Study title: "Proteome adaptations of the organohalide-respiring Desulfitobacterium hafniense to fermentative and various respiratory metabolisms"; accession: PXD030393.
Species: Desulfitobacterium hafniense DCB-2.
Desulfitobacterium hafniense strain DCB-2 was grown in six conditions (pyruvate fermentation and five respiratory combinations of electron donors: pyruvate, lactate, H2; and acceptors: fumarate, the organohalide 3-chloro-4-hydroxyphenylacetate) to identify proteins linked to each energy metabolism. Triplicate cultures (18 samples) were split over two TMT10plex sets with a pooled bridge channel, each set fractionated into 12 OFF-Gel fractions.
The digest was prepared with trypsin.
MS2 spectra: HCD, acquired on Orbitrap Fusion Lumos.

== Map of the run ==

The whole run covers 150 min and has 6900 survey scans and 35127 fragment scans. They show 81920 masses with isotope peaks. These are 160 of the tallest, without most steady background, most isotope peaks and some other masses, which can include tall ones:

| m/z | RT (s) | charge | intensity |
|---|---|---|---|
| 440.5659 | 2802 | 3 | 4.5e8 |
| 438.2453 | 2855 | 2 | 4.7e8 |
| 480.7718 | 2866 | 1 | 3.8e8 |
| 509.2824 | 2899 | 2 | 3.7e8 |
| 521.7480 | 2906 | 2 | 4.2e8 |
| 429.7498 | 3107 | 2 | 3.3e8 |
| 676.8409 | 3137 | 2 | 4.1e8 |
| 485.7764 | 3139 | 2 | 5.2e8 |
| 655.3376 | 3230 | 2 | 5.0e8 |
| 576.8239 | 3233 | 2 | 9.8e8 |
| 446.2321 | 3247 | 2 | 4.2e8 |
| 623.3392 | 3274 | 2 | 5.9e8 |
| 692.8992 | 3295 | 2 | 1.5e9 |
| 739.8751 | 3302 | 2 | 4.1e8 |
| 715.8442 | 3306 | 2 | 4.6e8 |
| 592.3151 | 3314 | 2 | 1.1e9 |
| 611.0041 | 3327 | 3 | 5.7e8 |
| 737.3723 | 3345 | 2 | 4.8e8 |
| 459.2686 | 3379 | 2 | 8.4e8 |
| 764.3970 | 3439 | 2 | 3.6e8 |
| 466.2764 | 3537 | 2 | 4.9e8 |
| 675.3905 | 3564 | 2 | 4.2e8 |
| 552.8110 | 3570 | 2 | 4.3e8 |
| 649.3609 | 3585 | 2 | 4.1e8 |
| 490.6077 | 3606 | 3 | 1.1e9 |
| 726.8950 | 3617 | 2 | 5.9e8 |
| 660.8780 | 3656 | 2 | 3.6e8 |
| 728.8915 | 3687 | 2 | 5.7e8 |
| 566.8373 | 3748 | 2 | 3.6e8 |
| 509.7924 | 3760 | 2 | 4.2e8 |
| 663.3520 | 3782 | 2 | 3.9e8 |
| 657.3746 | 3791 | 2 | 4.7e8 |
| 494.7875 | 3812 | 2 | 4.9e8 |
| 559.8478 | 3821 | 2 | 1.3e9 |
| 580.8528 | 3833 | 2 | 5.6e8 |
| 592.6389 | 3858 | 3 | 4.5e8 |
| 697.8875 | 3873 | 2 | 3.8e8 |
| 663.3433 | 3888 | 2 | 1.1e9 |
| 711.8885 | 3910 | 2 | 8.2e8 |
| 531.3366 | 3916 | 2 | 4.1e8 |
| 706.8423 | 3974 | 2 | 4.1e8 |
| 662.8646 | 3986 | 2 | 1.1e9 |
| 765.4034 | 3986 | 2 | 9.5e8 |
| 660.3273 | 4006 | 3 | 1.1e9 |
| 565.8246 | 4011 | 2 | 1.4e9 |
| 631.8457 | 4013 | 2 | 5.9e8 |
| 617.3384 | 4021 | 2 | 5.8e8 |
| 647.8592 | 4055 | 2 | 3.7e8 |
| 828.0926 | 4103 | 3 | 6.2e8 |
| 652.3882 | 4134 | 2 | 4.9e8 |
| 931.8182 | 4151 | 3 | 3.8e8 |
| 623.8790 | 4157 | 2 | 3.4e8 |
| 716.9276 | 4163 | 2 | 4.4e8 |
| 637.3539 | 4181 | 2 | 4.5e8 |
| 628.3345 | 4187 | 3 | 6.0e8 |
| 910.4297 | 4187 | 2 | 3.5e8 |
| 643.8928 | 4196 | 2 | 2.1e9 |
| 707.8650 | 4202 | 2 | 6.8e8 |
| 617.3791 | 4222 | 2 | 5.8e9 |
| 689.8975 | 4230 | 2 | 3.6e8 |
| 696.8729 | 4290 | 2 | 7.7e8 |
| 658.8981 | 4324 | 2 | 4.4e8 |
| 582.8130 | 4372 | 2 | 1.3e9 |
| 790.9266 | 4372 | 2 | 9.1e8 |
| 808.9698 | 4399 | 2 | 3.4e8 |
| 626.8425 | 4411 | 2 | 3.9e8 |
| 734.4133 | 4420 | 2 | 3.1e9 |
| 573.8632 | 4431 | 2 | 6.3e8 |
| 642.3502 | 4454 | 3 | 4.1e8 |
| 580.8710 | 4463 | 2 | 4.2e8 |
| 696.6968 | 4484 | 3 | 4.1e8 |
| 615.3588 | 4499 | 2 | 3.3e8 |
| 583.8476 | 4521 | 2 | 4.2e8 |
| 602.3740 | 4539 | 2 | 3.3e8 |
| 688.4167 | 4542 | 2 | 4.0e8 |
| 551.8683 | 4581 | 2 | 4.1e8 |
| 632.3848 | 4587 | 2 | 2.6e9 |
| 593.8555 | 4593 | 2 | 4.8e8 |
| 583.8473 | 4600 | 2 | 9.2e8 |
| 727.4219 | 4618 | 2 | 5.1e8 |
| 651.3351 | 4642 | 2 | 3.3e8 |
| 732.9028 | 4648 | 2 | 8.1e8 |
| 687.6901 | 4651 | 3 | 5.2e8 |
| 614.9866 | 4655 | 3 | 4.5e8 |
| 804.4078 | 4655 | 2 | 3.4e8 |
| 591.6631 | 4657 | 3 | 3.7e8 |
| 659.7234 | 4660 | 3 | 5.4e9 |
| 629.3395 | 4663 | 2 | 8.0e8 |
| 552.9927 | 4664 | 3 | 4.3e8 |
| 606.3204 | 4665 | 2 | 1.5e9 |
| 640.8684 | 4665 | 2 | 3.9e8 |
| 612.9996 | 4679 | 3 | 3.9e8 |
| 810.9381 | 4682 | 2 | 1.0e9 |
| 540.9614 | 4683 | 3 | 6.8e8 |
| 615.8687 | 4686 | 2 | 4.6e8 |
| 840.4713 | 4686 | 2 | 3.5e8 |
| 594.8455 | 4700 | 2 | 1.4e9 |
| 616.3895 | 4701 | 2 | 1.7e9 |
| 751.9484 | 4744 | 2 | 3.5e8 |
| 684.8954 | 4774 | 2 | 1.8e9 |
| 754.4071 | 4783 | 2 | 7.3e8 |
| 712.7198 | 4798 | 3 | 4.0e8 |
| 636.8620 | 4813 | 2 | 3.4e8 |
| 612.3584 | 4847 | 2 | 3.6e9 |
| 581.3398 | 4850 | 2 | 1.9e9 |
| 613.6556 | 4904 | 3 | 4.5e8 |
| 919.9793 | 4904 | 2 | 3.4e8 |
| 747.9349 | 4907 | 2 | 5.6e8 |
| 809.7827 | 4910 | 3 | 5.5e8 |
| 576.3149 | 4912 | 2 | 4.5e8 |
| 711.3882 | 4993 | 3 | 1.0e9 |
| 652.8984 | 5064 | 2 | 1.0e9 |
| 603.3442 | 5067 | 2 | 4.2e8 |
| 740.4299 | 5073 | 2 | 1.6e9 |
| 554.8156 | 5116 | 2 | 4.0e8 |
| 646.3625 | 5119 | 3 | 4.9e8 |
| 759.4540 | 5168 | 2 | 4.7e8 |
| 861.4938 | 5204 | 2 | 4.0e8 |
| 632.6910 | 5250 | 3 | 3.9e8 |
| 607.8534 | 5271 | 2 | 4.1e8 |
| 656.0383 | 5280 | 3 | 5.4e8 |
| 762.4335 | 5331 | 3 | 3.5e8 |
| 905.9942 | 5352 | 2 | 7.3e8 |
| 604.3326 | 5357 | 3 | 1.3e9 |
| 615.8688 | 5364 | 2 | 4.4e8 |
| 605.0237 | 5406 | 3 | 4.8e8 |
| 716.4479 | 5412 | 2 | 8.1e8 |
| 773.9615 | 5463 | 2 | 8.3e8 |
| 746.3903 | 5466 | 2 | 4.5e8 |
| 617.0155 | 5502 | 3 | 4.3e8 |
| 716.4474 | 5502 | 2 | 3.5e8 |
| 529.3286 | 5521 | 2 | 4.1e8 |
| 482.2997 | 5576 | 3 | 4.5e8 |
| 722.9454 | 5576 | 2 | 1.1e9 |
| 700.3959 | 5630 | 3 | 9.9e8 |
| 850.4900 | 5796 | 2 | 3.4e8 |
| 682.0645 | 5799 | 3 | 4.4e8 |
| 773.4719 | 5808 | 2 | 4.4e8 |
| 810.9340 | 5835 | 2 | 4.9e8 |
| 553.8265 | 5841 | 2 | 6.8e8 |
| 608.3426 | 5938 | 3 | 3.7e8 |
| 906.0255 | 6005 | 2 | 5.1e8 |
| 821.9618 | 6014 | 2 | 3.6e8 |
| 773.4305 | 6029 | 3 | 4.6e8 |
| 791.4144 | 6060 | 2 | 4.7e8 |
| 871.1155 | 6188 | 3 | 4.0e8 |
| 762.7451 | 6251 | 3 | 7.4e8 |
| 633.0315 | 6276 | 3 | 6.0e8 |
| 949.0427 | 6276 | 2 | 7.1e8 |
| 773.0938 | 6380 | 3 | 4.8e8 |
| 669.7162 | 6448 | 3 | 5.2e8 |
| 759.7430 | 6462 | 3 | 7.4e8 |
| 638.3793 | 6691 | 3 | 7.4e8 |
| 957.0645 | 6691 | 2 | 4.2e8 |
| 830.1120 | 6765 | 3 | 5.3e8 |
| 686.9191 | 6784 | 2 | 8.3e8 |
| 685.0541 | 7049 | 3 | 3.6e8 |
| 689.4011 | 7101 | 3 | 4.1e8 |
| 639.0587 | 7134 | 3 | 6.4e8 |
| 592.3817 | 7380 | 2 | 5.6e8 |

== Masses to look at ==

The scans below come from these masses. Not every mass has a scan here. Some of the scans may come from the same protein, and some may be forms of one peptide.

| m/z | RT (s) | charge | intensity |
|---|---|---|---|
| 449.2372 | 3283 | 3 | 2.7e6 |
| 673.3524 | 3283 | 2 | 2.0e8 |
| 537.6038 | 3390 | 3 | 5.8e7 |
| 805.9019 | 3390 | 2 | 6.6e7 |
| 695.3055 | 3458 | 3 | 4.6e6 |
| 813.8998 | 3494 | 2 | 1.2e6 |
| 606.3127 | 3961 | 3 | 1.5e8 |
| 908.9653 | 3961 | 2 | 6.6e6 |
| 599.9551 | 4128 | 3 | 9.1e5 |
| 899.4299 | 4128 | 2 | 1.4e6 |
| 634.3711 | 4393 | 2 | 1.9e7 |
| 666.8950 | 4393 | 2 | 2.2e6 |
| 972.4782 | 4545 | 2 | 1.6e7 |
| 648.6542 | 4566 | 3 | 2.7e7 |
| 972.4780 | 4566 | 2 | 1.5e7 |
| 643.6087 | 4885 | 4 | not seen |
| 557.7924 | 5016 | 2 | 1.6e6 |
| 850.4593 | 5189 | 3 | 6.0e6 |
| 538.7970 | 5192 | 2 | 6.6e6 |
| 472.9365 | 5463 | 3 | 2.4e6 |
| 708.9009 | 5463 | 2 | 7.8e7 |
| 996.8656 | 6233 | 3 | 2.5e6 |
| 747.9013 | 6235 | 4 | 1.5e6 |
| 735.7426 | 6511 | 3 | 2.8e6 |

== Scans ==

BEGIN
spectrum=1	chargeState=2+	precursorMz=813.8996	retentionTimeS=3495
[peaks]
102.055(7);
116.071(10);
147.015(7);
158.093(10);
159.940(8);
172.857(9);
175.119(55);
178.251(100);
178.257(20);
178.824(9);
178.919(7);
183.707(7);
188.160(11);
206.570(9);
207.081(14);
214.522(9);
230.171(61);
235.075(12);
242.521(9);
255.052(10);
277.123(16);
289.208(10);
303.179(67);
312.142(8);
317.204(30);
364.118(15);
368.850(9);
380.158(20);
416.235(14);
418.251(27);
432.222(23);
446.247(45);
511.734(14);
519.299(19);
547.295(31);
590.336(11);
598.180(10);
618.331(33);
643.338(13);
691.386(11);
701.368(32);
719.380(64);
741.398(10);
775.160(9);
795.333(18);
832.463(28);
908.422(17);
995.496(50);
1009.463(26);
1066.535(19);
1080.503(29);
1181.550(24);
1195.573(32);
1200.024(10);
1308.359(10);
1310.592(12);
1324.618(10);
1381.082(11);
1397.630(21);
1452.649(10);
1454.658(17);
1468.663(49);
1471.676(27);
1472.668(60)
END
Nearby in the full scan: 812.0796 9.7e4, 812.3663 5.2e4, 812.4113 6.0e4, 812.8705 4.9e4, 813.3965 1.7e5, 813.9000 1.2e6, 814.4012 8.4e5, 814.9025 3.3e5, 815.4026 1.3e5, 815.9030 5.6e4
Matched peaks:
* 175.119 = y1+ +R
* 303.179 = y2+ +Q
* 432.222 = y3+ +E
* 795.333 = y6+ +M[Dioxidation]AE
* 908.422 = y7+ +I
* 1009.463 = y8+ +T
* 1080.503 = y9+ +A
* 1181.550 = y10+ +T
* 1310.592 = y11+ +E
* 317.204 = b1+ +[TMT6plex]-S
* 446.247 = b2+ +E
* 547.295 = b3+ +T
* 618.331 = b4+ +A
* 719.380 = b5+ +T
* 832.463 = b6+ +I
* 995.496 = b7+ +M[Dioxidation]
* 1066.535 = b8+ +A
* 1195.573 = b9+ +E
* 1324.618 = b10+ +E
* 158.093 = y1-NH3+
* 701.368 = b5-H2O+
* 289.208 = a1+
* 418.251 = a2+
* 519.299 = a3+
* 590.336 = a4+
* 691.386 = a5+
* 207.081 = internal M[Dioxidation]A-CO
* 235.075 = internal M[Dioxidation]A
* 277.123 = internal IM[Dioxidation]
* 364.118 = internal M[Dioxidation]AE
* 102.055 = immonium E
* 230.171 = intact tag
Possible sequences:
- [TMT6plex]-SETATIM[Dioxidation]AEEQR: probable
Protein: Phage shock protein A, PspA (Dhaf_3075, B8G037)

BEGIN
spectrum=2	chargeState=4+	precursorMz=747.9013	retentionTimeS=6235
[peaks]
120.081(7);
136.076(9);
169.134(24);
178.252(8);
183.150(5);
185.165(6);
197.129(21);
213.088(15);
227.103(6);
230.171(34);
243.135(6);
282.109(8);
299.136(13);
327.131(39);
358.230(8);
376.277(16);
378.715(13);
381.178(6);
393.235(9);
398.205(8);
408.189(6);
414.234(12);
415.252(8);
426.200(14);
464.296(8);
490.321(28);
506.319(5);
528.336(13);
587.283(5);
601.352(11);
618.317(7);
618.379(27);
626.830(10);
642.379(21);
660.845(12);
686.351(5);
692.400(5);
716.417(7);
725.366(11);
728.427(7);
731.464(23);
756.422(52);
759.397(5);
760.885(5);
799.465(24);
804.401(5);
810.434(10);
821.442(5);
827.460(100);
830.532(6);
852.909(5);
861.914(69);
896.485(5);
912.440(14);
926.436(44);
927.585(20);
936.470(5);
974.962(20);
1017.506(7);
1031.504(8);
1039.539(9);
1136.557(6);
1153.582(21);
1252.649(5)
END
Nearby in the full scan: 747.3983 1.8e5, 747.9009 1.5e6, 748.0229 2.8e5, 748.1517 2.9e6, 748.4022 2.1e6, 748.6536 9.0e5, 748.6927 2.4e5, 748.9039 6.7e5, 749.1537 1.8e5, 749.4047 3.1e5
Matched peaks:
* 376.277 = y1+ +K[TMT6plex]
* 490.321 = y2+ +N
* 618.379 = y3+ +Q
* 731.464 = y4+ +I
* 830.532 = y5+ +V
* 927.585 = y6+ +P
* 464.296 = y6++
* 393.235 = b1+ +[TMT6plex]-Y
* 506.319 = b2+ +L
* 692.400 = b3+ +W
* 821.442 = b4+ +E
* 936.470 = b5+ +D
* 660.845 = b8++ +RLD
* 725.366 = b9++ +E
* 760.885 = b10++ +A
* 804.401 = b11++ +S
* 861.914 = b12++ +D
* 926.436 = b13++ +E
* 974.962 = b14++ +P
* 1031.504 = b15++ +I
* 601.352 = y3-NH3+
* 852.909 = b12-H2O++
* 136.076 = immonium Y
* 230.171 = intact tag
Possible sequences:
- [TMT6plex]-YLWEDRLDEASDEPIPVIQNK[TMT6plex]: secure
Protein: Amino acid carrier protein (Dhaf_4884, B8G0E2)

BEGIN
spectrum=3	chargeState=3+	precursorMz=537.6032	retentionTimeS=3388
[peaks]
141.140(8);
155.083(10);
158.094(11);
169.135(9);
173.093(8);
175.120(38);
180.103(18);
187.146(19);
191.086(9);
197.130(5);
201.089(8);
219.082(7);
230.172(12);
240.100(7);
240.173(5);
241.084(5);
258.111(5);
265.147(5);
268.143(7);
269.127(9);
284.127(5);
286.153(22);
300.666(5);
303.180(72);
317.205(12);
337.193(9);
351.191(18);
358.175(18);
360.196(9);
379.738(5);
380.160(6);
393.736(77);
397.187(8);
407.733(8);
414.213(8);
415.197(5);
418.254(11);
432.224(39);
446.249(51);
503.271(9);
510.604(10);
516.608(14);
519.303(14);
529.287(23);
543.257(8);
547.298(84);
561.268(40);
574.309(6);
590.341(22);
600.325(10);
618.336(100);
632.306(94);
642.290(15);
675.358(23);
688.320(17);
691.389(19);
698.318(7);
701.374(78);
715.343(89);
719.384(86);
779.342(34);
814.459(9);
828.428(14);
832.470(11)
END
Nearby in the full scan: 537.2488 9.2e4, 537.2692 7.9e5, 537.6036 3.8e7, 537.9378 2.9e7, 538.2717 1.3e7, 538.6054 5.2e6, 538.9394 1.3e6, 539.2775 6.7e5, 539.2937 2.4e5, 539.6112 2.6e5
Relative to scan 1, the neutral mass is about 16.00 Da lighter. The peaks in common include that scan's b2+, b3+, b4+, b5+, b6+, y1+, y2+ and y3+. Shifted by that mass: scan 1's y6+ to 779.342.
Matched peaks:
* 175.120 = y1+ +R
* 303.180 = y2+ +Q
* 432.224 = y3+ +E
* 561.268 = y4+ +E
* 632.306 = y5+ +A
* 779.342 = y6+ +M[Oxidation]
* 317.205 = b1+ +[TMT6plex]-S
* 446.249 = b2+ +E
* 547.298 = b3+ +T
* 618.336 = b4+ +A
* 719.384 = b5+ +T
* 832.470 = b6+ +I
* 158.094 = y1-NH3+
* 286.153 = y2-NH3+
* 414.213 = y3-H2O+
* 415.197 = y3-NH3+
* 543.257 = y4-H2O+
* 715.343 = y6-CH4SO+
* 828.428 = y7-CH4SO+
* 529.287 = b3-H2O+
* 600.325 = b4-H2O+
* 701.374 = b5-H2O+
* 814.459 = b6-H2O+
* 418.254 = a2+
* 519.303 = a3+
* 590.341 = a4+
* 691.389 = a5+
* 155.083 = internal TA-H2O
* 173.093 = internal TA
* 191.086 = internal M[Oxidation]A-CO
* 201.089 = internal AE
* 219.082 = internal M[Oxidation]A
* 240.100 = internal EQ-H2O
* 258.111 = internal EQ
* 230.172 = intact tag
Possible sequences:
- [TMT6plex]-SETATIM[Oxidation]AEEQR: secure
Protein: Phage shock protein A, PspA (Dhaf_3075, B8G037)

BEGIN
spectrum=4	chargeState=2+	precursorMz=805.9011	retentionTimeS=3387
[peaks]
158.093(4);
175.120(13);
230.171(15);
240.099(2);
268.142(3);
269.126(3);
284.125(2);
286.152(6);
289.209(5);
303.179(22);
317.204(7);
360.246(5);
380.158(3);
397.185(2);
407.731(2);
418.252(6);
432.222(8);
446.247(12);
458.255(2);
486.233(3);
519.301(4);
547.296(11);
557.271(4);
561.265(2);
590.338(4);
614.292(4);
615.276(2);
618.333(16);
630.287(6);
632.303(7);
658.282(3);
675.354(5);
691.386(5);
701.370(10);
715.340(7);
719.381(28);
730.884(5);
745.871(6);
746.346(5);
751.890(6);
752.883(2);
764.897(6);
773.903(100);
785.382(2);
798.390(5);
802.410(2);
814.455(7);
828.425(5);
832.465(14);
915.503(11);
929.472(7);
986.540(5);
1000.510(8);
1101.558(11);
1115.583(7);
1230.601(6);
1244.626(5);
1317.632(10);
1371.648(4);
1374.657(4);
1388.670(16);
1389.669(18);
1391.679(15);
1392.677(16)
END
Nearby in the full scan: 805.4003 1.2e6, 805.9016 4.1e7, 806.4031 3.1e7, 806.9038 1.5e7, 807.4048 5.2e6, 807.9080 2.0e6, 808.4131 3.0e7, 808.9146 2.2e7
Same neutral mass as scan 3, at another charge and at about the same time. Recurring here: that scan's b4+, b5+, b6+, y1+, y2+, y3+, y4+ and y5+.
Matched peaks:
* 175.120 = y1+ +R
* 303.179 = y2+ +Q
* 432.222 = y3+ +E
* 561.265 = y4+ +E
* 632.303 = y5+ +A
* 317.204 = b1+ +[TMT6plex]-S
* 446.247 = b2+ +E
* 547.296 = b3+ +T
* 618.333 = b4+ +A
* 719.381 = b5+ +T
* 832.465 = b6+ +I
* 158.093 = y1-NH3+
* 286.152 = y2-NH3+
* 614.292 = y5-H2O+
* 615.276 = y5-NH3+
* 715.340 = y6-CH4SO+
* 828.425 = y7-CH4SO+
* 929.472 = y8-CH4SO+
* 1000.510 = y9-CH4SO+
* 1101.558 = y10-CH4SO+
* 1230.601 = y11-CH4SO+
* 701.370 = b5-H2O+
* 814.455 = b6-H2O+
* 915.503 = b7-CH4SO+
* 986.540 = b8-CH4SO+
* 1115.583 = b9-CH4SO+
* 1244.626 = b10-CH4SO+
* 289.209 = a1+
* 418.252 = a2+
* 519.301 = a3+
* 590.338 = a4+
* 691.386 = a5+
* 773.903 = parent-CH4SO++
* 230.171 = intact tag
Possible sequences:
- [TMT6plex]-SETATIM[Oxidation]AEEQR: secure
Protein: Phage shock protein A, PspA (Dhaf_3075, B8G037)

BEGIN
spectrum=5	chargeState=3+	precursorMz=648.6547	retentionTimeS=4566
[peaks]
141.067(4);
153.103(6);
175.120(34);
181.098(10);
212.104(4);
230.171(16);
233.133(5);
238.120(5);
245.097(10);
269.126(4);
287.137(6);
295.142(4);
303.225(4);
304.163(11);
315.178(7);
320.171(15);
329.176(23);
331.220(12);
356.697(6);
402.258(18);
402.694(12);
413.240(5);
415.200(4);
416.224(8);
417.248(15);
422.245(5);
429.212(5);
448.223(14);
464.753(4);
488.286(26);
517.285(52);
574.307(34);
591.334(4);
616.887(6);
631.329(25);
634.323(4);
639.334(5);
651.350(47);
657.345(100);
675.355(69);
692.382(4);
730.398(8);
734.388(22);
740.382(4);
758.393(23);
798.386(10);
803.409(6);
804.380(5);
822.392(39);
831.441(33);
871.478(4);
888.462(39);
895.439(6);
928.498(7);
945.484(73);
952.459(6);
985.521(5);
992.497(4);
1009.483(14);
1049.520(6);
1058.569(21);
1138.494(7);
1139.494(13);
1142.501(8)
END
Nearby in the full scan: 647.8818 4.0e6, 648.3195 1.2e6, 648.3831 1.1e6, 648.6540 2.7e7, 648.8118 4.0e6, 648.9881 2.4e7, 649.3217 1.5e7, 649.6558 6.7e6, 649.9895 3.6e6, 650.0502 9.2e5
Matched peaks:
* 175.120 = y1+ +R
* 304.163 = y2+ +E
* 417.248 = y3+ +L
* 488.286 = y4+ +A
* 651.350 = y5+ +Y
* 798.386 = y6+ +M[Oxidation]
* 895.439 = y7+ +P
* 448.223 = y7++
* 952.459 = y8+ +G
* 1009.483 = y9+ +G
* 331.220 = b1+ +[TMT6plex]-T
* 402.258 = b2+ +A
* 517.285 = b3+ +D
* 574.307 = b4+ +G
* 675.355 = b5+ +T
* 822.392 = b6+ +M[Oxidation]
* 992.497 = b8+ +LG
* 1049.520 = b9+ +G
* 287.137 = y2-NH3+
* 634.323 = y5-NH3+
* 734.388 = y6-CH4SO+
* 831.441 = y7-CH4SO+
* 416.224 = y7-CH4SO++
* 888.462 = y8-CH4SO+
* 945.484 = y9-CH4SO+
* 1058.569 = y10-CH4SO+
* 657.345 = b5-H2O+
* 758.393 = b6-CH4SO+
* 804.380 = b6-H2O+
* 871.478 = b7-CH4SO+
* 928.498 = b8-CH4SO+
* 985.521 = b9-CH4SO+
* 303.225 = a1+
* 212.104 = internal GGP
* 245.097 = internal PM[Oxidation]
* 230.171 = intact tag
Possible sequences:
- [TMT6plex]-TADGTM[Oxidation]LGGPM[Oxidation]YALER: secure
Protein: Amino acid carrier protein (Dhaf_4884, B8G0E2)

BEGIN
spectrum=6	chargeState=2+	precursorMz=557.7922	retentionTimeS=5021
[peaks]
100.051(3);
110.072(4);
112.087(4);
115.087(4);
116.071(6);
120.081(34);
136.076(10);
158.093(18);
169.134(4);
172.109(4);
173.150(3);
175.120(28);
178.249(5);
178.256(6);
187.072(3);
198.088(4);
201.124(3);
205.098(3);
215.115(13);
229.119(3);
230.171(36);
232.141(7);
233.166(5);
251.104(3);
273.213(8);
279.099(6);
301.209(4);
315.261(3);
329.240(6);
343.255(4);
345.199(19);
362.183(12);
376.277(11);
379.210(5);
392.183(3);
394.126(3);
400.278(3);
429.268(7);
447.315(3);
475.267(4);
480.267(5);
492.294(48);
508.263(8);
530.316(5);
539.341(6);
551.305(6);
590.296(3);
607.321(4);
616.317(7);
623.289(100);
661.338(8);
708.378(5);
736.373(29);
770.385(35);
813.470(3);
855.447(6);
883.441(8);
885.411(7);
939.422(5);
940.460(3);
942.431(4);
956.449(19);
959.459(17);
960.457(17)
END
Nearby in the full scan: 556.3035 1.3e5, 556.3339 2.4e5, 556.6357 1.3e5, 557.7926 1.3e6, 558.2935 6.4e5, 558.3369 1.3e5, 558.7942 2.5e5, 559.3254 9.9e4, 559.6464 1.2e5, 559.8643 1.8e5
Matched peaks:
* 175.120 = y1+ +R
* 232.141 = y2+ +G
* 379.210 = y3+ +F
* 492.294 = y4+ +L
* 607.321 = y5+ +D
* 770.385 = y6+ +Y
* 345.199 = b1+ +[TMT6plex]-D
* 508.263 = b2+ +Y
* 623.289 = b3+ +D
* 736.373 = b4+ +L
* 883.441 = b5+ +F
* 940.460 = b6+ +G
* 158.093 = y1-NH3+
* 215.115 = y2-NH3+
* 362.183 = y3-NH3+
* 475.267 = y4-NH3+
* 590.296 = y5-NH3+
* 480.267 = a2+
* 708.378 = a4+
* 855.447 = a5+
* 201.124 = internal DL-CO
* 205.098 = internal FG
* 229.119 = internal DL
* 251.104 = internal YD-CO
* 279.099 = internal YD
* 392.183 = internal YDL
* 112.087 = immonium R-NH3
* 120.081 = immonium F
* 136.076 = immonium Y
* 230.171 = intact tag
Possible sequences:
- [TMT6plex]-DYDLFGR: secure
Protein: Diguanylate cyclase (Dhaf_1751, B8FPY3)

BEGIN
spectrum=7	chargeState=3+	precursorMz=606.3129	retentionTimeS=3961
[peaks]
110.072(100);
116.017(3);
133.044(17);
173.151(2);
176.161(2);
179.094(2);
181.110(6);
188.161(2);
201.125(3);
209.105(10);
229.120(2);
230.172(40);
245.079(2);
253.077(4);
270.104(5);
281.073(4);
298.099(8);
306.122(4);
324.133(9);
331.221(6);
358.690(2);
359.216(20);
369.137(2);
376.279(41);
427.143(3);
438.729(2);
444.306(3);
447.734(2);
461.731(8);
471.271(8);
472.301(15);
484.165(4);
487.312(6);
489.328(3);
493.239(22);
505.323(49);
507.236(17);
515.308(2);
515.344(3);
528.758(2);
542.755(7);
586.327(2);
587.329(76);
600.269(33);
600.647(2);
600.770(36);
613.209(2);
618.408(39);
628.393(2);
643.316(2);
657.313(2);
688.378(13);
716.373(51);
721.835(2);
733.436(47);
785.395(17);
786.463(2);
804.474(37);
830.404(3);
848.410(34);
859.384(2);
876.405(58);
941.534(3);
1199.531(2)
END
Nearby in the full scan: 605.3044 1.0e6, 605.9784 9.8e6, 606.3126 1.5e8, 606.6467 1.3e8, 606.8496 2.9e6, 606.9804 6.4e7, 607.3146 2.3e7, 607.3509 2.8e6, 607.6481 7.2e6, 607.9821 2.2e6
Matched peaks:
* 376.279 = y1+ +K[TMT6plex]
* 505.323 = y2+ +E
* 618.408 = y3+ +I
* 733.436 = y4+ +D
* 804.474 = y5+ +A
* 941.534 = y6+ +H
* 471.271 = y6++
* 359.216 = b1+ +[TMT6plex]-E
* 472.301 = b2+ +L
* 587.329 = b3+ +D
* 716.373 = b4+ +E
* 876.405 = b5+ +C[Carbamidomethyl]
* 507.236 = b6++ +H
* 542.755 = b7++ +A
* 1199.531 = b8+ +D
* 600.269 = b8++
* 487.312 = y2-H2O+
* 786.463 = y5-H2O+
* 331.221 = a1+
* 444.306 = a2+
* 688.378 = a4+
* 848.410 = a5+
* 181.110 = internal HA-CO
* 201.125 = internal LD-CO
* 209.105 = internal HA
* 229.120 = internal LD
* 245.079 = internal DE
* 270.104 = internal C[Carbamidomethyl]H-CO
* 298.099 = internal C[Carbamidomethyl]H
* 324.133 = internal HAD
* 369.137 = internal C[Carbamidomethyl]HA
* 427.143 = internal EC[Carbamidomethyl]H
* 484.165 = internal C[Carbamidomethyl]HAD
* 110.072 = immonium H
* 133.044 = immonium C(cam)
* 230.172 = intact tag
* 600.770 = b8++ iso1
Possible sequences:
- [TMT6plex]-ELDEC[Carbamidomethyl]HADIEK[TMT6plex]: secure
Protein: Phage shock protein A, PspA (Dhaf_3075, B8G037)

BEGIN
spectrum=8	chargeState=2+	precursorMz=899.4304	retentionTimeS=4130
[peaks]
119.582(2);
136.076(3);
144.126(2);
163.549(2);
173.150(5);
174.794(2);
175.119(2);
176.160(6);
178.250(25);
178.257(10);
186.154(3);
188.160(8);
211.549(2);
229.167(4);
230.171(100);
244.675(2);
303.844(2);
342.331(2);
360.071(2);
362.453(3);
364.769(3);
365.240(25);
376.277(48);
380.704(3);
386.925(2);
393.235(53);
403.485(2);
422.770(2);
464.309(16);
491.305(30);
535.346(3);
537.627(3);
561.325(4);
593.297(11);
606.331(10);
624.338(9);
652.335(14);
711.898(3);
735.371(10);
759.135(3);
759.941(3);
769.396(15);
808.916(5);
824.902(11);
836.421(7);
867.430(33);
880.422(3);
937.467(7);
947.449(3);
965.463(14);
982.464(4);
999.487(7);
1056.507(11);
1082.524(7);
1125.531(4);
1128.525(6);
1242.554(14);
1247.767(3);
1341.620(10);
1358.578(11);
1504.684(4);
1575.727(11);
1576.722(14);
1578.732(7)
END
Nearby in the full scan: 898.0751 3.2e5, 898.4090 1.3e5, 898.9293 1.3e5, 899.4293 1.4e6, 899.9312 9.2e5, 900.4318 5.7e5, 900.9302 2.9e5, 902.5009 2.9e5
Matched peaks:
* 376.277 = y1+ +K[TMT6plex]
* 491.305 = y2+ +D
* 606.331 = y3+ +D
* 769.396 = y4+ +Y
* 999.487 = y6+ +TE
* 393.235 = b1+ +[TMT6plex]-Y
* 652.335 = b3+ +VC[Carbamidomethyl]
* 880.422 = y5-H2O+
* 982.464 = y6-NH3+
* 1082.524 = y7-CH4SO+
* 1242.554 = y8-CH4SO+
* 1341.620 = y9-CH4SO+
* 735.371 = b4-CH4SO+
* 836.421 = b5-CH4SO+
* 965.463 = b6-CH4SO+
* 1128.525 = b7-CH4SO+
* 1358.578 = b9-CH4SO+
* 365.240 = a1+
* 464.309 = a2+
* 624.338 = a3+
* 867.430 = parent-CH4SO++
* 136.076 = immonium Y
* 230.171 = intact tag
Possible sequences:
- [TMT6plex]-YVC[Carbamidomethyl]M[Oxidation]TEYDDK[TMT6plex]: secure
Protein: 2,3-bisphosphoglycerate-independent phosphoglycerate mutase (gpmI, B8FXW0)

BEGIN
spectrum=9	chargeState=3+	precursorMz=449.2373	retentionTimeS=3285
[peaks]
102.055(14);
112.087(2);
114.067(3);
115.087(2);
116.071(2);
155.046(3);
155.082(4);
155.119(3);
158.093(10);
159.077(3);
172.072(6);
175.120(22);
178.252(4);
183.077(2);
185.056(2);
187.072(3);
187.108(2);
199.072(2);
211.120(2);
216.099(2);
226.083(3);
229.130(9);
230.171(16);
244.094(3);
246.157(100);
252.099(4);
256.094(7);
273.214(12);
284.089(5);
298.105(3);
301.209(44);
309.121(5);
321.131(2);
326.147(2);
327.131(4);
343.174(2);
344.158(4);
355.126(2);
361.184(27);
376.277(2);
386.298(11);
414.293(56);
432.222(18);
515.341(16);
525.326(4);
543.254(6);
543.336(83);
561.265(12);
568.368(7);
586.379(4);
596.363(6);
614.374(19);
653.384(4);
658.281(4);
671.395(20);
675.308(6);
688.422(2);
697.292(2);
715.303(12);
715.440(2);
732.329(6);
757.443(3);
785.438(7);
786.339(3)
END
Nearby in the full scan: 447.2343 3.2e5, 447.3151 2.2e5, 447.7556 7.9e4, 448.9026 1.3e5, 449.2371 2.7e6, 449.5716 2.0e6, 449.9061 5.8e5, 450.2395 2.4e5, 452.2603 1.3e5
Matched peaks:
* 175.120 = y1+ +R
* 246.157 = y2+ +A
* 361.184 = y3+ +D
* 432.222 = y4+ +A
* 561.265 = y5+ +E
* 675.308 = y6+ +N
* 732.329 = y7+ +G
* 301.209 = b1+ +[TMT6plex]-A
* 414.293 = b2+ +L
* 543.336 = b3+ +E
* 614.374 = b4+ +A
* 671.395 = b5+ +G
* 785.438 = b6+ +N
* 158.093 = y1-NH3+
* 229.130 = y2-NH3+
* 343.174 = y3-H2O+
* 344.158 = y3-NH3+
* 543.254 = y5-H2O+
* 658.281 = y6-NH3+
* 715.303 = y7-NH3+
* 786.339 = y8-NH3+
* 525.326 = b3-H2O+
* 596.363 = b4-H2O+
* 653.384 = b5-H2O+
* 273.214 = a1+
* 386.298 = a2+
* 515.341 = a3+
* 586.379 = a4+
* 757.443 = a6+
* 159.077 = internal AD-CO
* 172.072 = internal GN
* 187.072 = internal AD
* 216.099 = internal NE-CO
* 226.083 = internal NE-H2O
* 244.094 = internal NE
* 102.055 = immonium E
* 112.087 = immonium R-NH3
* 230.171 = intact tag
Possible sequences:
- [TMT6plex]-ALEAGNEADAR: secure
Protein: Phage shock protein A, PspA (Dhaf_3075, B8G037)

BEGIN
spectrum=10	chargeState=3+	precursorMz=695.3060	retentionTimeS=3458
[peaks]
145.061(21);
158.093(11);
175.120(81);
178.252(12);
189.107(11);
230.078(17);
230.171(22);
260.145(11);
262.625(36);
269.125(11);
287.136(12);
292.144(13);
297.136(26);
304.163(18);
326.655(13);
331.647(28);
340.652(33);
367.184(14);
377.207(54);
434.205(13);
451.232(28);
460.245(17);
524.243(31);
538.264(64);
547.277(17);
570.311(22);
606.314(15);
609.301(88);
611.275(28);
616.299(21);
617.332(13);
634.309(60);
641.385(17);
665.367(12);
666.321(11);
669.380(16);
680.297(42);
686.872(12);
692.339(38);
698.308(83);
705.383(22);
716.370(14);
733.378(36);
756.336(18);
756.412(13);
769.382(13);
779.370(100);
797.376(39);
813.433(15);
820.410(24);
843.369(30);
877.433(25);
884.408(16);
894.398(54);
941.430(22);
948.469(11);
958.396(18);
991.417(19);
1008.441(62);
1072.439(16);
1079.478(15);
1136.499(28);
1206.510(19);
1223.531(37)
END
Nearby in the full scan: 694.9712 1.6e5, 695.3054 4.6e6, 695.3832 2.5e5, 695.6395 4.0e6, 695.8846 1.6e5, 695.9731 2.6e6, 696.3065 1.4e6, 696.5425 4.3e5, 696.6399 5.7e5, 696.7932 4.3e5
Matched peaks:
* 175.120 = y1+ +R
* 304.163 = y2+ +E
* 451.232 = y3+ +F
* 538.264 = y4+ +S
* 609.301 = y5+ +A
* 756.336 = y6+ +M[Oxidation]
* 843.369 = y7+ +S
* 958.396 = y8+ +D
* 1072.439 = y9+ +N
* 524.243 = b2+ +[TMT6plex]-MM[Dioxidation]
* 611.275 = b3+ +S
* 698.308 = b4+ +S
* 797.376 = b5+ +V
* 884.408 = b6+ +S
* 941.430 = b7+ +G
* 158.093 = y1-NH3+
* 287.136 = y2-NH3+
* 434.205 = y3-NH3+
* 692.339 = y6-CH4SO+
* 894.398 = y8-CH4SO+
* 1008.441 = y9-CH4SO+
* 1079.478 = y10-CH4SO+
* 1136.499 = y11-CH4SO+
* 680.297 = b4-H2O+
* 779.370 = b5-H2O+
* 1223.531 = b10-H2O+
* 769.382 = a5+
* 145.061 = internal SG
* 230.078 = internal ND
* 230.171 = intact tag
Possible sequences:
- [TMT6plex]-MM[Dioxidation]SSVSGANDSM[Oxidation]ASFER: favoured
- [TMT6plex]-M[Dioxidation]MSSVSGANDSM[Oxidation]ASFER: outside chance
The peaks do not settle the modification site.
Protein: Phage shock protein A, PspA (Dhaf_3075, B8G037)

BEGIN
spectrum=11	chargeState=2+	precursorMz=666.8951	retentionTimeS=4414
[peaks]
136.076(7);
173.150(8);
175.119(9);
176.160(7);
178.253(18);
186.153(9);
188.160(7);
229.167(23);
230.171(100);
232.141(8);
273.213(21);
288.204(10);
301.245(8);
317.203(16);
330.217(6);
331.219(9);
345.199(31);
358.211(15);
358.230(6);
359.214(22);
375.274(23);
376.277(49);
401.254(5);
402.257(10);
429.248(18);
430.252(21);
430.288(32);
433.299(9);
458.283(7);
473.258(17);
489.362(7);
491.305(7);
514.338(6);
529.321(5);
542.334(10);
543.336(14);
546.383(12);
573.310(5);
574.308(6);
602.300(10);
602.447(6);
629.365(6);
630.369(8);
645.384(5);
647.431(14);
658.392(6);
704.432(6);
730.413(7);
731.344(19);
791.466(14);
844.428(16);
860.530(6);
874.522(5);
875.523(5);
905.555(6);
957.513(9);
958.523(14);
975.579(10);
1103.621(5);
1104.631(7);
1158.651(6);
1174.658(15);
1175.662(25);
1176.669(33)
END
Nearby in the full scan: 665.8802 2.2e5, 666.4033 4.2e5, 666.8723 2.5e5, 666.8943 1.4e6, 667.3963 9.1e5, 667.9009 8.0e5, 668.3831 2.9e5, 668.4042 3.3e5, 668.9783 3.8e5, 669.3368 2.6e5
Matched peaks:
* 376.277 = y1+ +K[TMT6plex]
* 489.362 = y2+ +L
* 602.447 = y3+ +L
* 860.530 = y5+ +EE
* 358.230 = b1+ +[TMT6plex]-Q
* 473.258 = b2+ +D
* 602.300 = b3+ +E
* 731.344 = b4+ +E
* 844.428 = b5+ +L
* 957.513 = b6+ +L
* 574.308 = a3+
* 230.171 = intact tag
Possible sequences:
- [TMT6plex]-QDEELLK[TMT6plex]: secure
Protein: Diguanylate cyclase (Dhaf_1751, B8FPY3)

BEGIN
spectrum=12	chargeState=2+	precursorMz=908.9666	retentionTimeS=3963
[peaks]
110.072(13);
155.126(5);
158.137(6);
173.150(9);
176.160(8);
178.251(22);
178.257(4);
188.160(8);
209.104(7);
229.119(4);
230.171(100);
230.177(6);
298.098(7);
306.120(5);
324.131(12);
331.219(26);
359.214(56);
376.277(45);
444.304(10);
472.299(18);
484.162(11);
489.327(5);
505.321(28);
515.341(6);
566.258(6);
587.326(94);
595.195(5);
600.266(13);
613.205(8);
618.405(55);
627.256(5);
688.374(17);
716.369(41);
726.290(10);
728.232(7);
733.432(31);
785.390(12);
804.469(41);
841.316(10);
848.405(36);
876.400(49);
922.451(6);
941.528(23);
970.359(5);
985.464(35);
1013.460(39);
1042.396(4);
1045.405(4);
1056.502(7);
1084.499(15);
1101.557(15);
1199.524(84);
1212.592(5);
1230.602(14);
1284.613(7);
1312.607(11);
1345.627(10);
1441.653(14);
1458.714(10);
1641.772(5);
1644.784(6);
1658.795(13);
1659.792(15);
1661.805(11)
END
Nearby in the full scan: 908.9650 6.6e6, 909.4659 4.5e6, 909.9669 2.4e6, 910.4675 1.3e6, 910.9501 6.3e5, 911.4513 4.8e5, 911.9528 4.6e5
The same neutral mass as scan 7, at another charge and at about the same time. The peaks in common include that scan's b8+, b8++, y1+, y2+, y3+, y4+, y5+ and y6+.
Matched peaks:
* 376.277 = y1+ +K[TMT6plex]
* 505.321 = y2+ +E
* 618.405 = y3+ +I
* 733.432 = y4+ +D
* 804.469 = y5+ +A
* 941.528 = y6+ +H
* 1101.557 = y7+ +C[Carbamidomethyl]
* 1230.602 = y8+ +E
* 1345.627 = y9+ +D
* 1458.714 = y10+ +L
* 359.214 = b1+ +[TMT6plex]-E
* 472.299 = b2+ +L
* 587.326 = b3+ +D
* 716.369 = b4+ +E
* 876.400 = b5+ +C[Carbamidomethyl]
* 1013.460 = b6+ +H
* 1084.499 = b7+ +A
* 1199.524 = b8+ +D
* 600.266 = b8++
* 1312.607 = b9+ +I
* 1441.653 = b10+ +E
* 1212.592 = y8-H2O+
* 331.219 = a1+
* 444.304 = a2+
* 688.374 = a4+
* 848.405 = a5+
* 985.464 = a6+
* 1056.502 = a7+
* 1284.613 = a9+
* 209.104 = internal HA
* 229.119 = internal LD
* 298.098 = internal C[Carbamidomethyl]H
* 324.131 = internal HAD
* 484.162 = internal C[Carbamidomethyl]HAD
* 110.072 = immonium H
* 230.171 = intact tag
Possible sequences:
- [TMT6plex]-ELDEC[Carbamidomethyl]HADIEK[TMT6plex]: secure
Protein: Phage shock protein A, PspA (Dhaf_3075, B8G037)

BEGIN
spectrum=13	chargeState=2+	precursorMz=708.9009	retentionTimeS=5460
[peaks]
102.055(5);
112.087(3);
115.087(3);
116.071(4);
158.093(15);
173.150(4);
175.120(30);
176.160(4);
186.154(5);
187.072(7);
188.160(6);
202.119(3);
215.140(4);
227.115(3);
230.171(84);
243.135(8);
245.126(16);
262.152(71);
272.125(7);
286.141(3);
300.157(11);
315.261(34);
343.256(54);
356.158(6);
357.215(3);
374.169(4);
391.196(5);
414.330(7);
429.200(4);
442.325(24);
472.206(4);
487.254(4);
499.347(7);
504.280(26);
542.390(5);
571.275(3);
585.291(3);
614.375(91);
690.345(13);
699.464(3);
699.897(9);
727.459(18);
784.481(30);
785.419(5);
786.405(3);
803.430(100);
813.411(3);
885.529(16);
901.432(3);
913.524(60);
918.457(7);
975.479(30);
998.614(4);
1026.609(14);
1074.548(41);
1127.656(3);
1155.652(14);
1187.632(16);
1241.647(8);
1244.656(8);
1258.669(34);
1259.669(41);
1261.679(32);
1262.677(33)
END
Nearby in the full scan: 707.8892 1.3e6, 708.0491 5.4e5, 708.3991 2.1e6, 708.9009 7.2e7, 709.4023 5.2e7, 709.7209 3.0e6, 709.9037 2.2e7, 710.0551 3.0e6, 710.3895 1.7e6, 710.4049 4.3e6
Matched peaks:
* 175.120 = y1+ +R
* 262.152 = y2+ +S
* 391.196 = y3+ +E
* 504.280 = y4+ +L
* 690.345 = y6+ +GE
* 803.430 = y7+ +I
* 918.457 = y8+ +D
* 975.479 = y9+ +G
* 1074.548 = y10+ +V
* 343.256 = b1+ +[TMT6plex]-L
* 442.325 = b2+ +V
* 499.347 = b3+ +G
* 614.375 = b4+ +D
* 727.459 = b5+ +I
* 784.481 = b6+ +G
* 913.524 = b7+ +E
* 1026.609 = b8+ +L
* 1155.652 = b9+ +E
* 158.093 = y1-NH3+
* 245.126 = y2-NH3+
* 374.169 = y3-NH3+
* 487.254 = y4-NH3+
* 785.419 = y7-H2O+
* 786.405 = y7-NH3+
* 901.432 = y8-NH3+
* 315.261 = a1+
* 414.330 = a2+
* 699.464 = a5+
* 885.529 = a7+
* 998.614 = a8+
* 1127.656 = a9+
* 699.897 = parent-H2O++
* 187.072 = internal GE
* 215.140 = internal EL-CO
* 243.135 = internal EL
* 272.125 = internal VGD
* 286.141 = internal GDI
* 300.157 = internal IGE
* 429.200 = internal GELE
* 102.055 = immonium E
* 112.087 = immonium R-NH3
* 230.171 = intact tag
Possible sequences:
- [TMT6plex]-LVGDIGELESR: secure
Protein: Phage shock protein A, PspA (Dhaf_3075, B8G037)

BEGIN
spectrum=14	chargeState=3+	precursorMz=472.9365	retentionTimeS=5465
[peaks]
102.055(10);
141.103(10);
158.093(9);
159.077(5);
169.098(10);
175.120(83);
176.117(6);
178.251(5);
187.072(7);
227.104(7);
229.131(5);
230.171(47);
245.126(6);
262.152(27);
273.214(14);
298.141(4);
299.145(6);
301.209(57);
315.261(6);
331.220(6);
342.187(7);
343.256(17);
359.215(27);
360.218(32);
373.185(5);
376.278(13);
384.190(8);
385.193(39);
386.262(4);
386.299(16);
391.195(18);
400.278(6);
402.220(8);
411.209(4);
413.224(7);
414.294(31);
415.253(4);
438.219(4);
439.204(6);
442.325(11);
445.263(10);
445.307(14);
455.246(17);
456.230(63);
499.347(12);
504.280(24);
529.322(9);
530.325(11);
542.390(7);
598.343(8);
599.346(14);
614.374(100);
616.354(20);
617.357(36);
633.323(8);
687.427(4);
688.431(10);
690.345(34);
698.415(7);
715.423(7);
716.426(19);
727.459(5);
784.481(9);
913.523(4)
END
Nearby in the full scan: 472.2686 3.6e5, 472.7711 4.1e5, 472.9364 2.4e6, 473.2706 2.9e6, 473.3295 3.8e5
The same neutral mass as scan 13, at another charge and at about the same time. Recurring here: that scan's b5+, b6+, b7+, y1+, y2+, y3+, y4+ and y6+.
Matched peaks:
* 175.120 = y1+ +R
* 262.152 = y2+ +S
* 391.195 = y3+ +E
* 504.280 = y4+ +L
* 633.323 = y5+ +E
* 690.345 = y6+ +G
* 402.220 = y7++ +I
* 343.256 = b1+ +[TMT6plex]-L
* 442.325 = b2+ +V
* 499.347 = b3+ +G
* 614.374 = b4+ +D
* 727.459 = b5+ +I
* 784.481 = b6+ +G
* 913.523 = b7+ +E
* 158.093 = y1-NH3+
* 245.126 = y2-NH3+
* 373.185 = y3-H2O+
* 315.261 = a1+
* 102.055 = immonium E
* 230.171 = intact tag
Possible sequences:
- [TMT6plex]-LVGDIGELESR: secure
Protein: Phage shock protein A, PspA (Dhaf_3075, B8G037)

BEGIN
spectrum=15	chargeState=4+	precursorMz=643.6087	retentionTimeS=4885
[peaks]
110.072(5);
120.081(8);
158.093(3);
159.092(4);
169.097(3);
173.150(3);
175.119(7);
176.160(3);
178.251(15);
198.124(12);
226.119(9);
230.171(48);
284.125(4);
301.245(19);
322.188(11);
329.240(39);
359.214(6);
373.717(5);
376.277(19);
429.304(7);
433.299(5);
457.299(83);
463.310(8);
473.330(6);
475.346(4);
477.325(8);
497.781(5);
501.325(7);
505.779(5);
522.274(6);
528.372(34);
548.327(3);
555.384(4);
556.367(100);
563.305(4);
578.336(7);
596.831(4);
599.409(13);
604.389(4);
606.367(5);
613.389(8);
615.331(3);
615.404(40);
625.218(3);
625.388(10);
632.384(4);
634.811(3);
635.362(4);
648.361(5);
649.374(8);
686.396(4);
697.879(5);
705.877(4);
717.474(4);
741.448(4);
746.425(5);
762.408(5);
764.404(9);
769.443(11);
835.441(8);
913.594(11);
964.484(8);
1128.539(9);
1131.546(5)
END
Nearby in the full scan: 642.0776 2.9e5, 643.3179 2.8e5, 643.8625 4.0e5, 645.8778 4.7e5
Matched peaks: no ion series assigned
Possible sequences: none found

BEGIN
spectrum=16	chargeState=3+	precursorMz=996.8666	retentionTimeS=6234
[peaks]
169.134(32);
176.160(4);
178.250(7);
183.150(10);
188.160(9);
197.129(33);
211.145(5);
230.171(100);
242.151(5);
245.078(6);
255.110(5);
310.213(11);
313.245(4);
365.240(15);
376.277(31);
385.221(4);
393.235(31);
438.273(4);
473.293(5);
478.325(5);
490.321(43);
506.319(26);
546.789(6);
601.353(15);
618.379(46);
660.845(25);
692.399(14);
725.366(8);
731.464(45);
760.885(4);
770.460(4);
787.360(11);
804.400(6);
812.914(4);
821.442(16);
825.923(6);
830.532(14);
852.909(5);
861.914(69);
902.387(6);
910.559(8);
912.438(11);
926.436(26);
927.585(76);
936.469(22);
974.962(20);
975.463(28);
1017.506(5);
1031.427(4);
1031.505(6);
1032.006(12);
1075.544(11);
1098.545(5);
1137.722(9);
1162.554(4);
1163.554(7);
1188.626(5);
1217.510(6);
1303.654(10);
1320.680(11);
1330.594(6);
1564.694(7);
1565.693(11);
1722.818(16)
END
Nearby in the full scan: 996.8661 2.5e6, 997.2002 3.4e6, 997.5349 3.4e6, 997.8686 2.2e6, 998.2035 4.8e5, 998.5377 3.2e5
The same neutral mass as scan 2, in a different charge state and at about the same time. Shared peaks include that scan's b14++, b15++, y1+, y2+, y3+, y4+, y5+ and y6+.
Matched peaks:
* 376.277 = y1+ +K[TMT6plex]
* 490.321 = y2+ +N
* 618.379 = y3+ +Q
* 731.464 = y4+ +I
* 830.532 = y5+ +V
* 927.585 = y6+ +P
* 1137.722 = y8+ +PI
* 393.235 = b1+ +[TMT6plex]-Y
* 506.319 = b2+ +L
* 692.399 = b3+ +W
* 821.442 = b4+ +E
* 936.469 = b5+ +D
* 546.789 = b6++ +R
* 1320.680 = b8+ +LD
* 660.845 = b8++
* 725.366 = b9++ +E
* 760.885 = b10++ +A
* 804.400 = b11++ +S
* 1722.818 = b12+ +D
* 861.914 = b12++
* 926.436 = b13++ +E
* 974.962 = b14++ +P
* 1031.505 = b15++ +I
* 473.293 = y2-NH3+
* 601.353 = y3-NH3+
* 910.559 = y6-NH3+
* 1075.544 = b6-NH3+
* 1188.626 = b7-NH3+
* 1303.654 = b8-NH3+
* 852.909 = b12-H2O++
* 365.240 = a1+
* 478.325 = a2+
* 169.134 = internal PV-CO
* 183.150 = internal PI-CO
* 197.129 = internal PV
* 211.145 = internal PI
* 242.151 = internal IQ
* 245.078 = internal ED
* 310.213 = internal IPV
* 385.221 = internal DRL
* 438.273 = internal PVIQ
* 230.171 = intact tag
* 975.463 = b14++ iso1
* 1032.006 = b15++ iso1
Possible sequences:
- [TMT6plex]-YLWEDRLDEASDEPIPVIQNK[TMT6plex]: secure
Protein: Amino acid carrier protein (Dhaf_4884, B8G0E2)

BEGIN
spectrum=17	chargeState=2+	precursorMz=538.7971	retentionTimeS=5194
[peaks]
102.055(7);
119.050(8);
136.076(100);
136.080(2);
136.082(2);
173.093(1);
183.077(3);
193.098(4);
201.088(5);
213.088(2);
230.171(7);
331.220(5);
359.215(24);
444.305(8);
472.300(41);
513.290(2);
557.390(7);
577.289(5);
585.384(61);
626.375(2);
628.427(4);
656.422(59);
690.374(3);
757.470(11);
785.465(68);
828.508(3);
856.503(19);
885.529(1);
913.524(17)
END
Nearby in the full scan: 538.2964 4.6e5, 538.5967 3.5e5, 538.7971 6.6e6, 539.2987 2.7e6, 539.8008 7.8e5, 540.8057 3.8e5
Matched peaks: no ion series assigned
Possible sequences: unassigned

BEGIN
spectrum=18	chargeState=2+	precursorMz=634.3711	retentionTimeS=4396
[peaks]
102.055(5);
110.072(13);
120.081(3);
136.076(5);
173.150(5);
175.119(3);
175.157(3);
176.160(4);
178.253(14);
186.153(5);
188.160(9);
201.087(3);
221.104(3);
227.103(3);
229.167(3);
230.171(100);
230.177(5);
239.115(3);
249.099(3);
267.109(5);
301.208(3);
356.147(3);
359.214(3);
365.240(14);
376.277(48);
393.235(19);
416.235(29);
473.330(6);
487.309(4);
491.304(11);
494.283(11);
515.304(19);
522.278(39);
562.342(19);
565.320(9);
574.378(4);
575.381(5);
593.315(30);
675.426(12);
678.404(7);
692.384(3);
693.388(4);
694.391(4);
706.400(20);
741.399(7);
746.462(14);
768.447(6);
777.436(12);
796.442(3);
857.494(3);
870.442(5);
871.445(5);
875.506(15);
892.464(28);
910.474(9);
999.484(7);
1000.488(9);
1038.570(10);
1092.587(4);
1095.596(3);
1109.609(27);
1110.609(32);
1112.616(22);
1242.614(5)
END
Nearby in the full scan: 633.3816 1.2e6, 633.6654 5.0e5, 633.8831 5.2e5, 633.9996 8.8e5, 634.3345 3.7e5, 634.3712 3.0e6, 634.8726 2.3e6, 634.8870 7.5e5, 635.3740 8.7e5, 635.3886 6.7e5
Matched peaks:
* 376.277 = y1+ +K[TMT6plex]
* 491.304 = y2+ +D
* 562.342 = y3+ +A
* 675.426 = y4+ +L
* 746.462 = y5+ +A
* 875.506 = y6+ +E
* 393.235 = b1+ +[TMT6plex]-Y
* 522.278 = b2+ +E
* 593.315 = b3+ +A
* 706.400 = b4+ +L
* 777.436 = b5+ +A
* 892.464 = b6+ +D
* 857.494 = y6-H2O+
* 365.240 = a1+
* 494.283 = a2+
* 565.320 = a3+
* 678.404 = a4+
* 201.087 = internal EA
* 102.055 = immonium E
* 136.076 = immonium Y
* 230.171 = intact tag
Possible sequences:
- [TMT6plex]-YEALADK[TMT6plex]: secure
Protein: Phage shock protein A, PspA (Dhaf_3075, B8G037)

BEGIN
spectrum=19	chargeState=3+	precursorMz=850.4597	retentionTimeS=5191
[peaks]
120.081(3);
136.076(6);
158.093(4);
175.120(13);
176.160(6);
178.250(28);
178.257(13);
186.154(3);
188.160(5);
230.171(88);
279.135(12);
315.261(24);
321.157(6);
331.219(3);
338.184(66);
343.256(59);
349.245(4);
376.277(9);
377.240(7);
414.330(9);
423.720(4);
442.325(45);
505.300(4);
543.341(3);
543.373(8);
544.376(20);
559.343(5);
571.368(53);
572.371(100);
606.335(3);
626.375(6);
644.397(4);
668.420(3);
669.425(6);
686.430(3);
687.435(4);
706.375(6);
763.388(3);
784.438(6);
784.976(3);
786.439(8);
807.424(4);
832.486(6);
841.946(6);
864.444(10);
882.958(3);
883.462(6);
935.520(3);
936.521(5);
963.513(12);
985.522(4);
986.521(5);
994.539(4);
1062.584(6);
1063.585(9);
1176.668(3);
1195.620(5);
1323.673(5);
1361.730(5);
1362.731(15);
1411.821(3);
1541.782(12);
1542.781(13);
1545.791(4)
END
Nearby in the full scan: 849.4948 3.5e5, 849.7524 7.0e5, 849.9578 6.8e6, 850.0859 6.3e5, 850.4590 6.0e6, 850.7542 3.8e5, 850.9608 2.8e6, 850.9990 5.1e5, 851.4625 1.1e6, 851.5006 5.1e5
Matched peaks: no ion series assigned
Possible sequences: none found

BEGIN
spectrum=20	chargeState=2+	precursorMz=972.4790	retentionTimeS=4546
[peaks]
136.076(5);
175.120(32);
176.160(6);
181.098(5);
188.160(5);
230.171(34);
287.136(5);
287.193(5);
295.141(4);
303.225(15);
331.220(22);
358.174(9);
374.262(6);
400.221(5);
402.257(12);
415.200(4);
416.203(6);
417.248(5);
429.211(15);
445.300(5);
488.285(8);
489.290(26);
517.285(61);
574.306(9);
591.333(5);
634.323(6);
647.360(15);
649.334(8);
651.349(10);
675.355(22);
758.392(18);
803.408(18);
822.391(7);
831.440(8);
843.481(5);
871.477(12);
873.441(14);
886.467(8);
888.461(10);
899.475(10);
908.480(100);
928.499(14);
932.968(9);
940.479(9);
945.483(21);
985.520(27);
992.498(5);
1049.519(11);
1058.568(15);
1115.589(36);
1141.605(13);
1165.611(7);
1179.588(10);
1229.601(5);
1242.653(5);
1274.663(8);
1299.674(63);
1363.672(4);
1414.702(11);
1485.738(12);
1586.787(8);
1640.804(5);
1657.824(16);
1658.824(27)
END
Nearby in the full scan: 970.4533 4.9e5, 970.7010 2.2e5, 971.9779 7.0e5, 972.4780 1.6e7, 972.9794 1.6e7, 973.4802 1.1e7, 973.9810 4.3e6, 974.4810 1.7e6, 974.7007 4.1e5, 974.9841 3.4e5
The same neutral mass as scan 5, in a different charge state and at about the same time. Recurring here: that scan's b5+, b6+, b8+, b9+, y1+, y3+, y4+ and y5+.
Matched peaks:
* 175.120 = y1+ +R
* 417.248 = y3+ +LE
* 488.285 = y4+ +A
* 651.349 = y5+ +Y
* 331.220 = b1+ +[TMT6plex]-T
* 402.257 = b2+ +A
* 517.285 = b3+ +D
* 574.306 = b4+ +G
* 675.355 = b5+ +T
* 822.391 = b6+ +M[Oxidation]
* 992.498 = b8+ +LG
* 1049.519 = b9+ +G
* 1640.804 = b14+
* 287.136 = y2-NH3+
* 400.221 = y3-NH3+
* 634.323 = y5-NH3+
* 831.440 = y7-CH4SO+
* 888.461 = y8-CH4SO+
* 945.483 = y9-CH4SO+
* 1058.568 = y10-CH4SO+
* 1363.672 = y13-CH4SO+
* 758.392 = b6-CH4SO+
* 871.477 = b7-CH4SO+
* 928.499 = b8-CH4SO+
* 985.520 = b9-CH4SO+
* 1229.601 = b11-CH4SO+
* 303.225 = a1+
* 374.262 = a2+
* 489.290 = a3+
* 647.360 = a5+
* 940.479 = parent-CH4SO++
* 136.076 = immonium Y
* 230.171 = intact tag
Possible sequences:
- [TMT6plex]-TADGTM[Oxidation]LGGPM[Oxidation]YALER: secure
Protein: Amino acid carrier protein (Dhaf_4884, B8G0E2)

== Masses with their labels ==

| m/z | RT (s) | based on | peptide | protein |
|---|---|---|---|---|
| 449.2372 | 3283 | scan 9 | [TMT6plex]-ALEAGNEADAR | Phage shock protein A, PspA (B8G037) |
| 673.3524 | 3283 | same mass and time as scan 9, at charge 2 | [TMT6plex]-ALEAGNEADAR | Phage shock protein A, PspA (B8G037) |
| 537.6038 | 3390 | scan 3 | [TMT6plex]-SETATIM[Oxidation]AEEQR | Phage shock protein A, PspA (B8G037) |
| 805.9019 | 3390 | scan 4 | [TMT6plex]-SETATIM[Oxidation]AEEQR | Phage shock protein A, PspA (B8G037) |
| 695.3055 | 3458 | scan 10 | [TMT6plex]-MM[Dioxidation]SSVSGANDSM[Oxidation]ASFER (site uncertain) | Phage shock protein A, PspA (B8G037) |
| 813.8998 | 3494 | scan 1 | [TMT6plex]-SETATIM[Dioxidation]AEEQR | Phage shock protein A, PspA (B8G037) |
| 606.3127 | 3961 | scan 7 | [TMT6plex]-ELDEC[Carbamidomethyl]HADIEK[TMT6plex] | Phage shock protein A, PspA (B8G037) |
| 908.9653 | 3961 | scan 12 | [TMT6plex]-ELDEC[Carbamidomethyl]HADIEK[TMT6plex] | Phage shock protein A, PspA (B8G037) |
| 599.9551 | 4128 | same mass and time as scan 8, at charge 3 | [TMT6plex]-YVC[Carbamidomethyl]M[Oxidation]TEYDDK[TMT6plex] | gpmI |
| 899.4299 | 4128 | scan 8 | [TMT6plex]-YVC[Carbamidomethyl]M[Oxidation]TEYDDK[TMT6plex] | gpmI |
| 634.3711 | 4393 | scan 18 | [TMT6plex]-YEALADK[TMT6plex] | Phage shock protein A, PspA (B8G037) |
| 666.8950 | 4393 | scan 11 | [TMT6plex]-QDEELLK[TMT6plex] | Diguanylate cyclase (B8FPY3) |
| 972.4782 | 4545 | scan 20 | [TMT6plex]-TADGTM[Oxidation]LGGPM[Oxidation]YALER | Amino acid carrier protein (B8G0E2) |
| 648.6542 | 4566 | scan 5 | [TMT6plex]-TADGTM[Oxidation]LGGPM[Oxidation]YALER | Amino acid carrier protein (B8G0E2) |
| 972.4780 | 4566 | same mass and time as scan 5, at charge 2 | [TMT6plex]-TADGTM[Oxidation]LGGPM[Oxidation]YALER | Amino acid carrier protein (B8G0E2) |
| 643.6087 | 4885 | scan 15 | not assigned | - |
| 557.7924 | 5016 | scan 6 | [TMT6plex]-DYDLFGR | Diguanylate cyclase (B8FPY3) |
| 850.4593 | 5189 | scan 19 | not assigned | - |
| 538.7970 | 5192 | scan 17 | not assigned | - |
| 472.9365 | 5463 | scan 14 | [TMT6plex]-LVGDIGELESR | Phage shock protein A, PspA (B8G037) |
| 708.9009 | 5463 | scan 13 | [TMT6plex]-LVGDIGELESR | Phage shock protein A, PspA (B8G037) |
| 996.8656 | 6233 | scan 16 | [TMT6plex]-YLWEDRLDEASDEPIPVIQNK[TMT6plex] | Amino acid carrier protein (B8G0E2) |
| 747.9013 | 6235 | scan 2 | [TMT6plex]-YLWEDRLDEASDEPIPVIQNK[TMT6plex] | Amino acid carrier protein (B8G0E2) |
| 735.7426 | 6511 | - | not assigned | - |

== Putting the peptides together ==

- Scans 1, 3, 4, 7, 9, 10, 12, 13, 14 and 18: 6 peptides of Phage shock protein A, PspA (Dhaf_3075, B8G037). These scans cover residues 45-56, 60-70, 78-88, 125-135 and 155-178 of its 225 residues.
- Scans 2, 5, 16 and 20: 2 peptides of Amino acid carrier protein (Dhaf_4884, B8G0E2). These scans cover residues 122-137 and 440-460 of its 460 residues.
- Scans 6 and 11: 2 peptides of Diguanylate cyclase (Dhaf_1751, B8FPY3). These scans cover residues 217-223 and 296-302 of its 389 residues.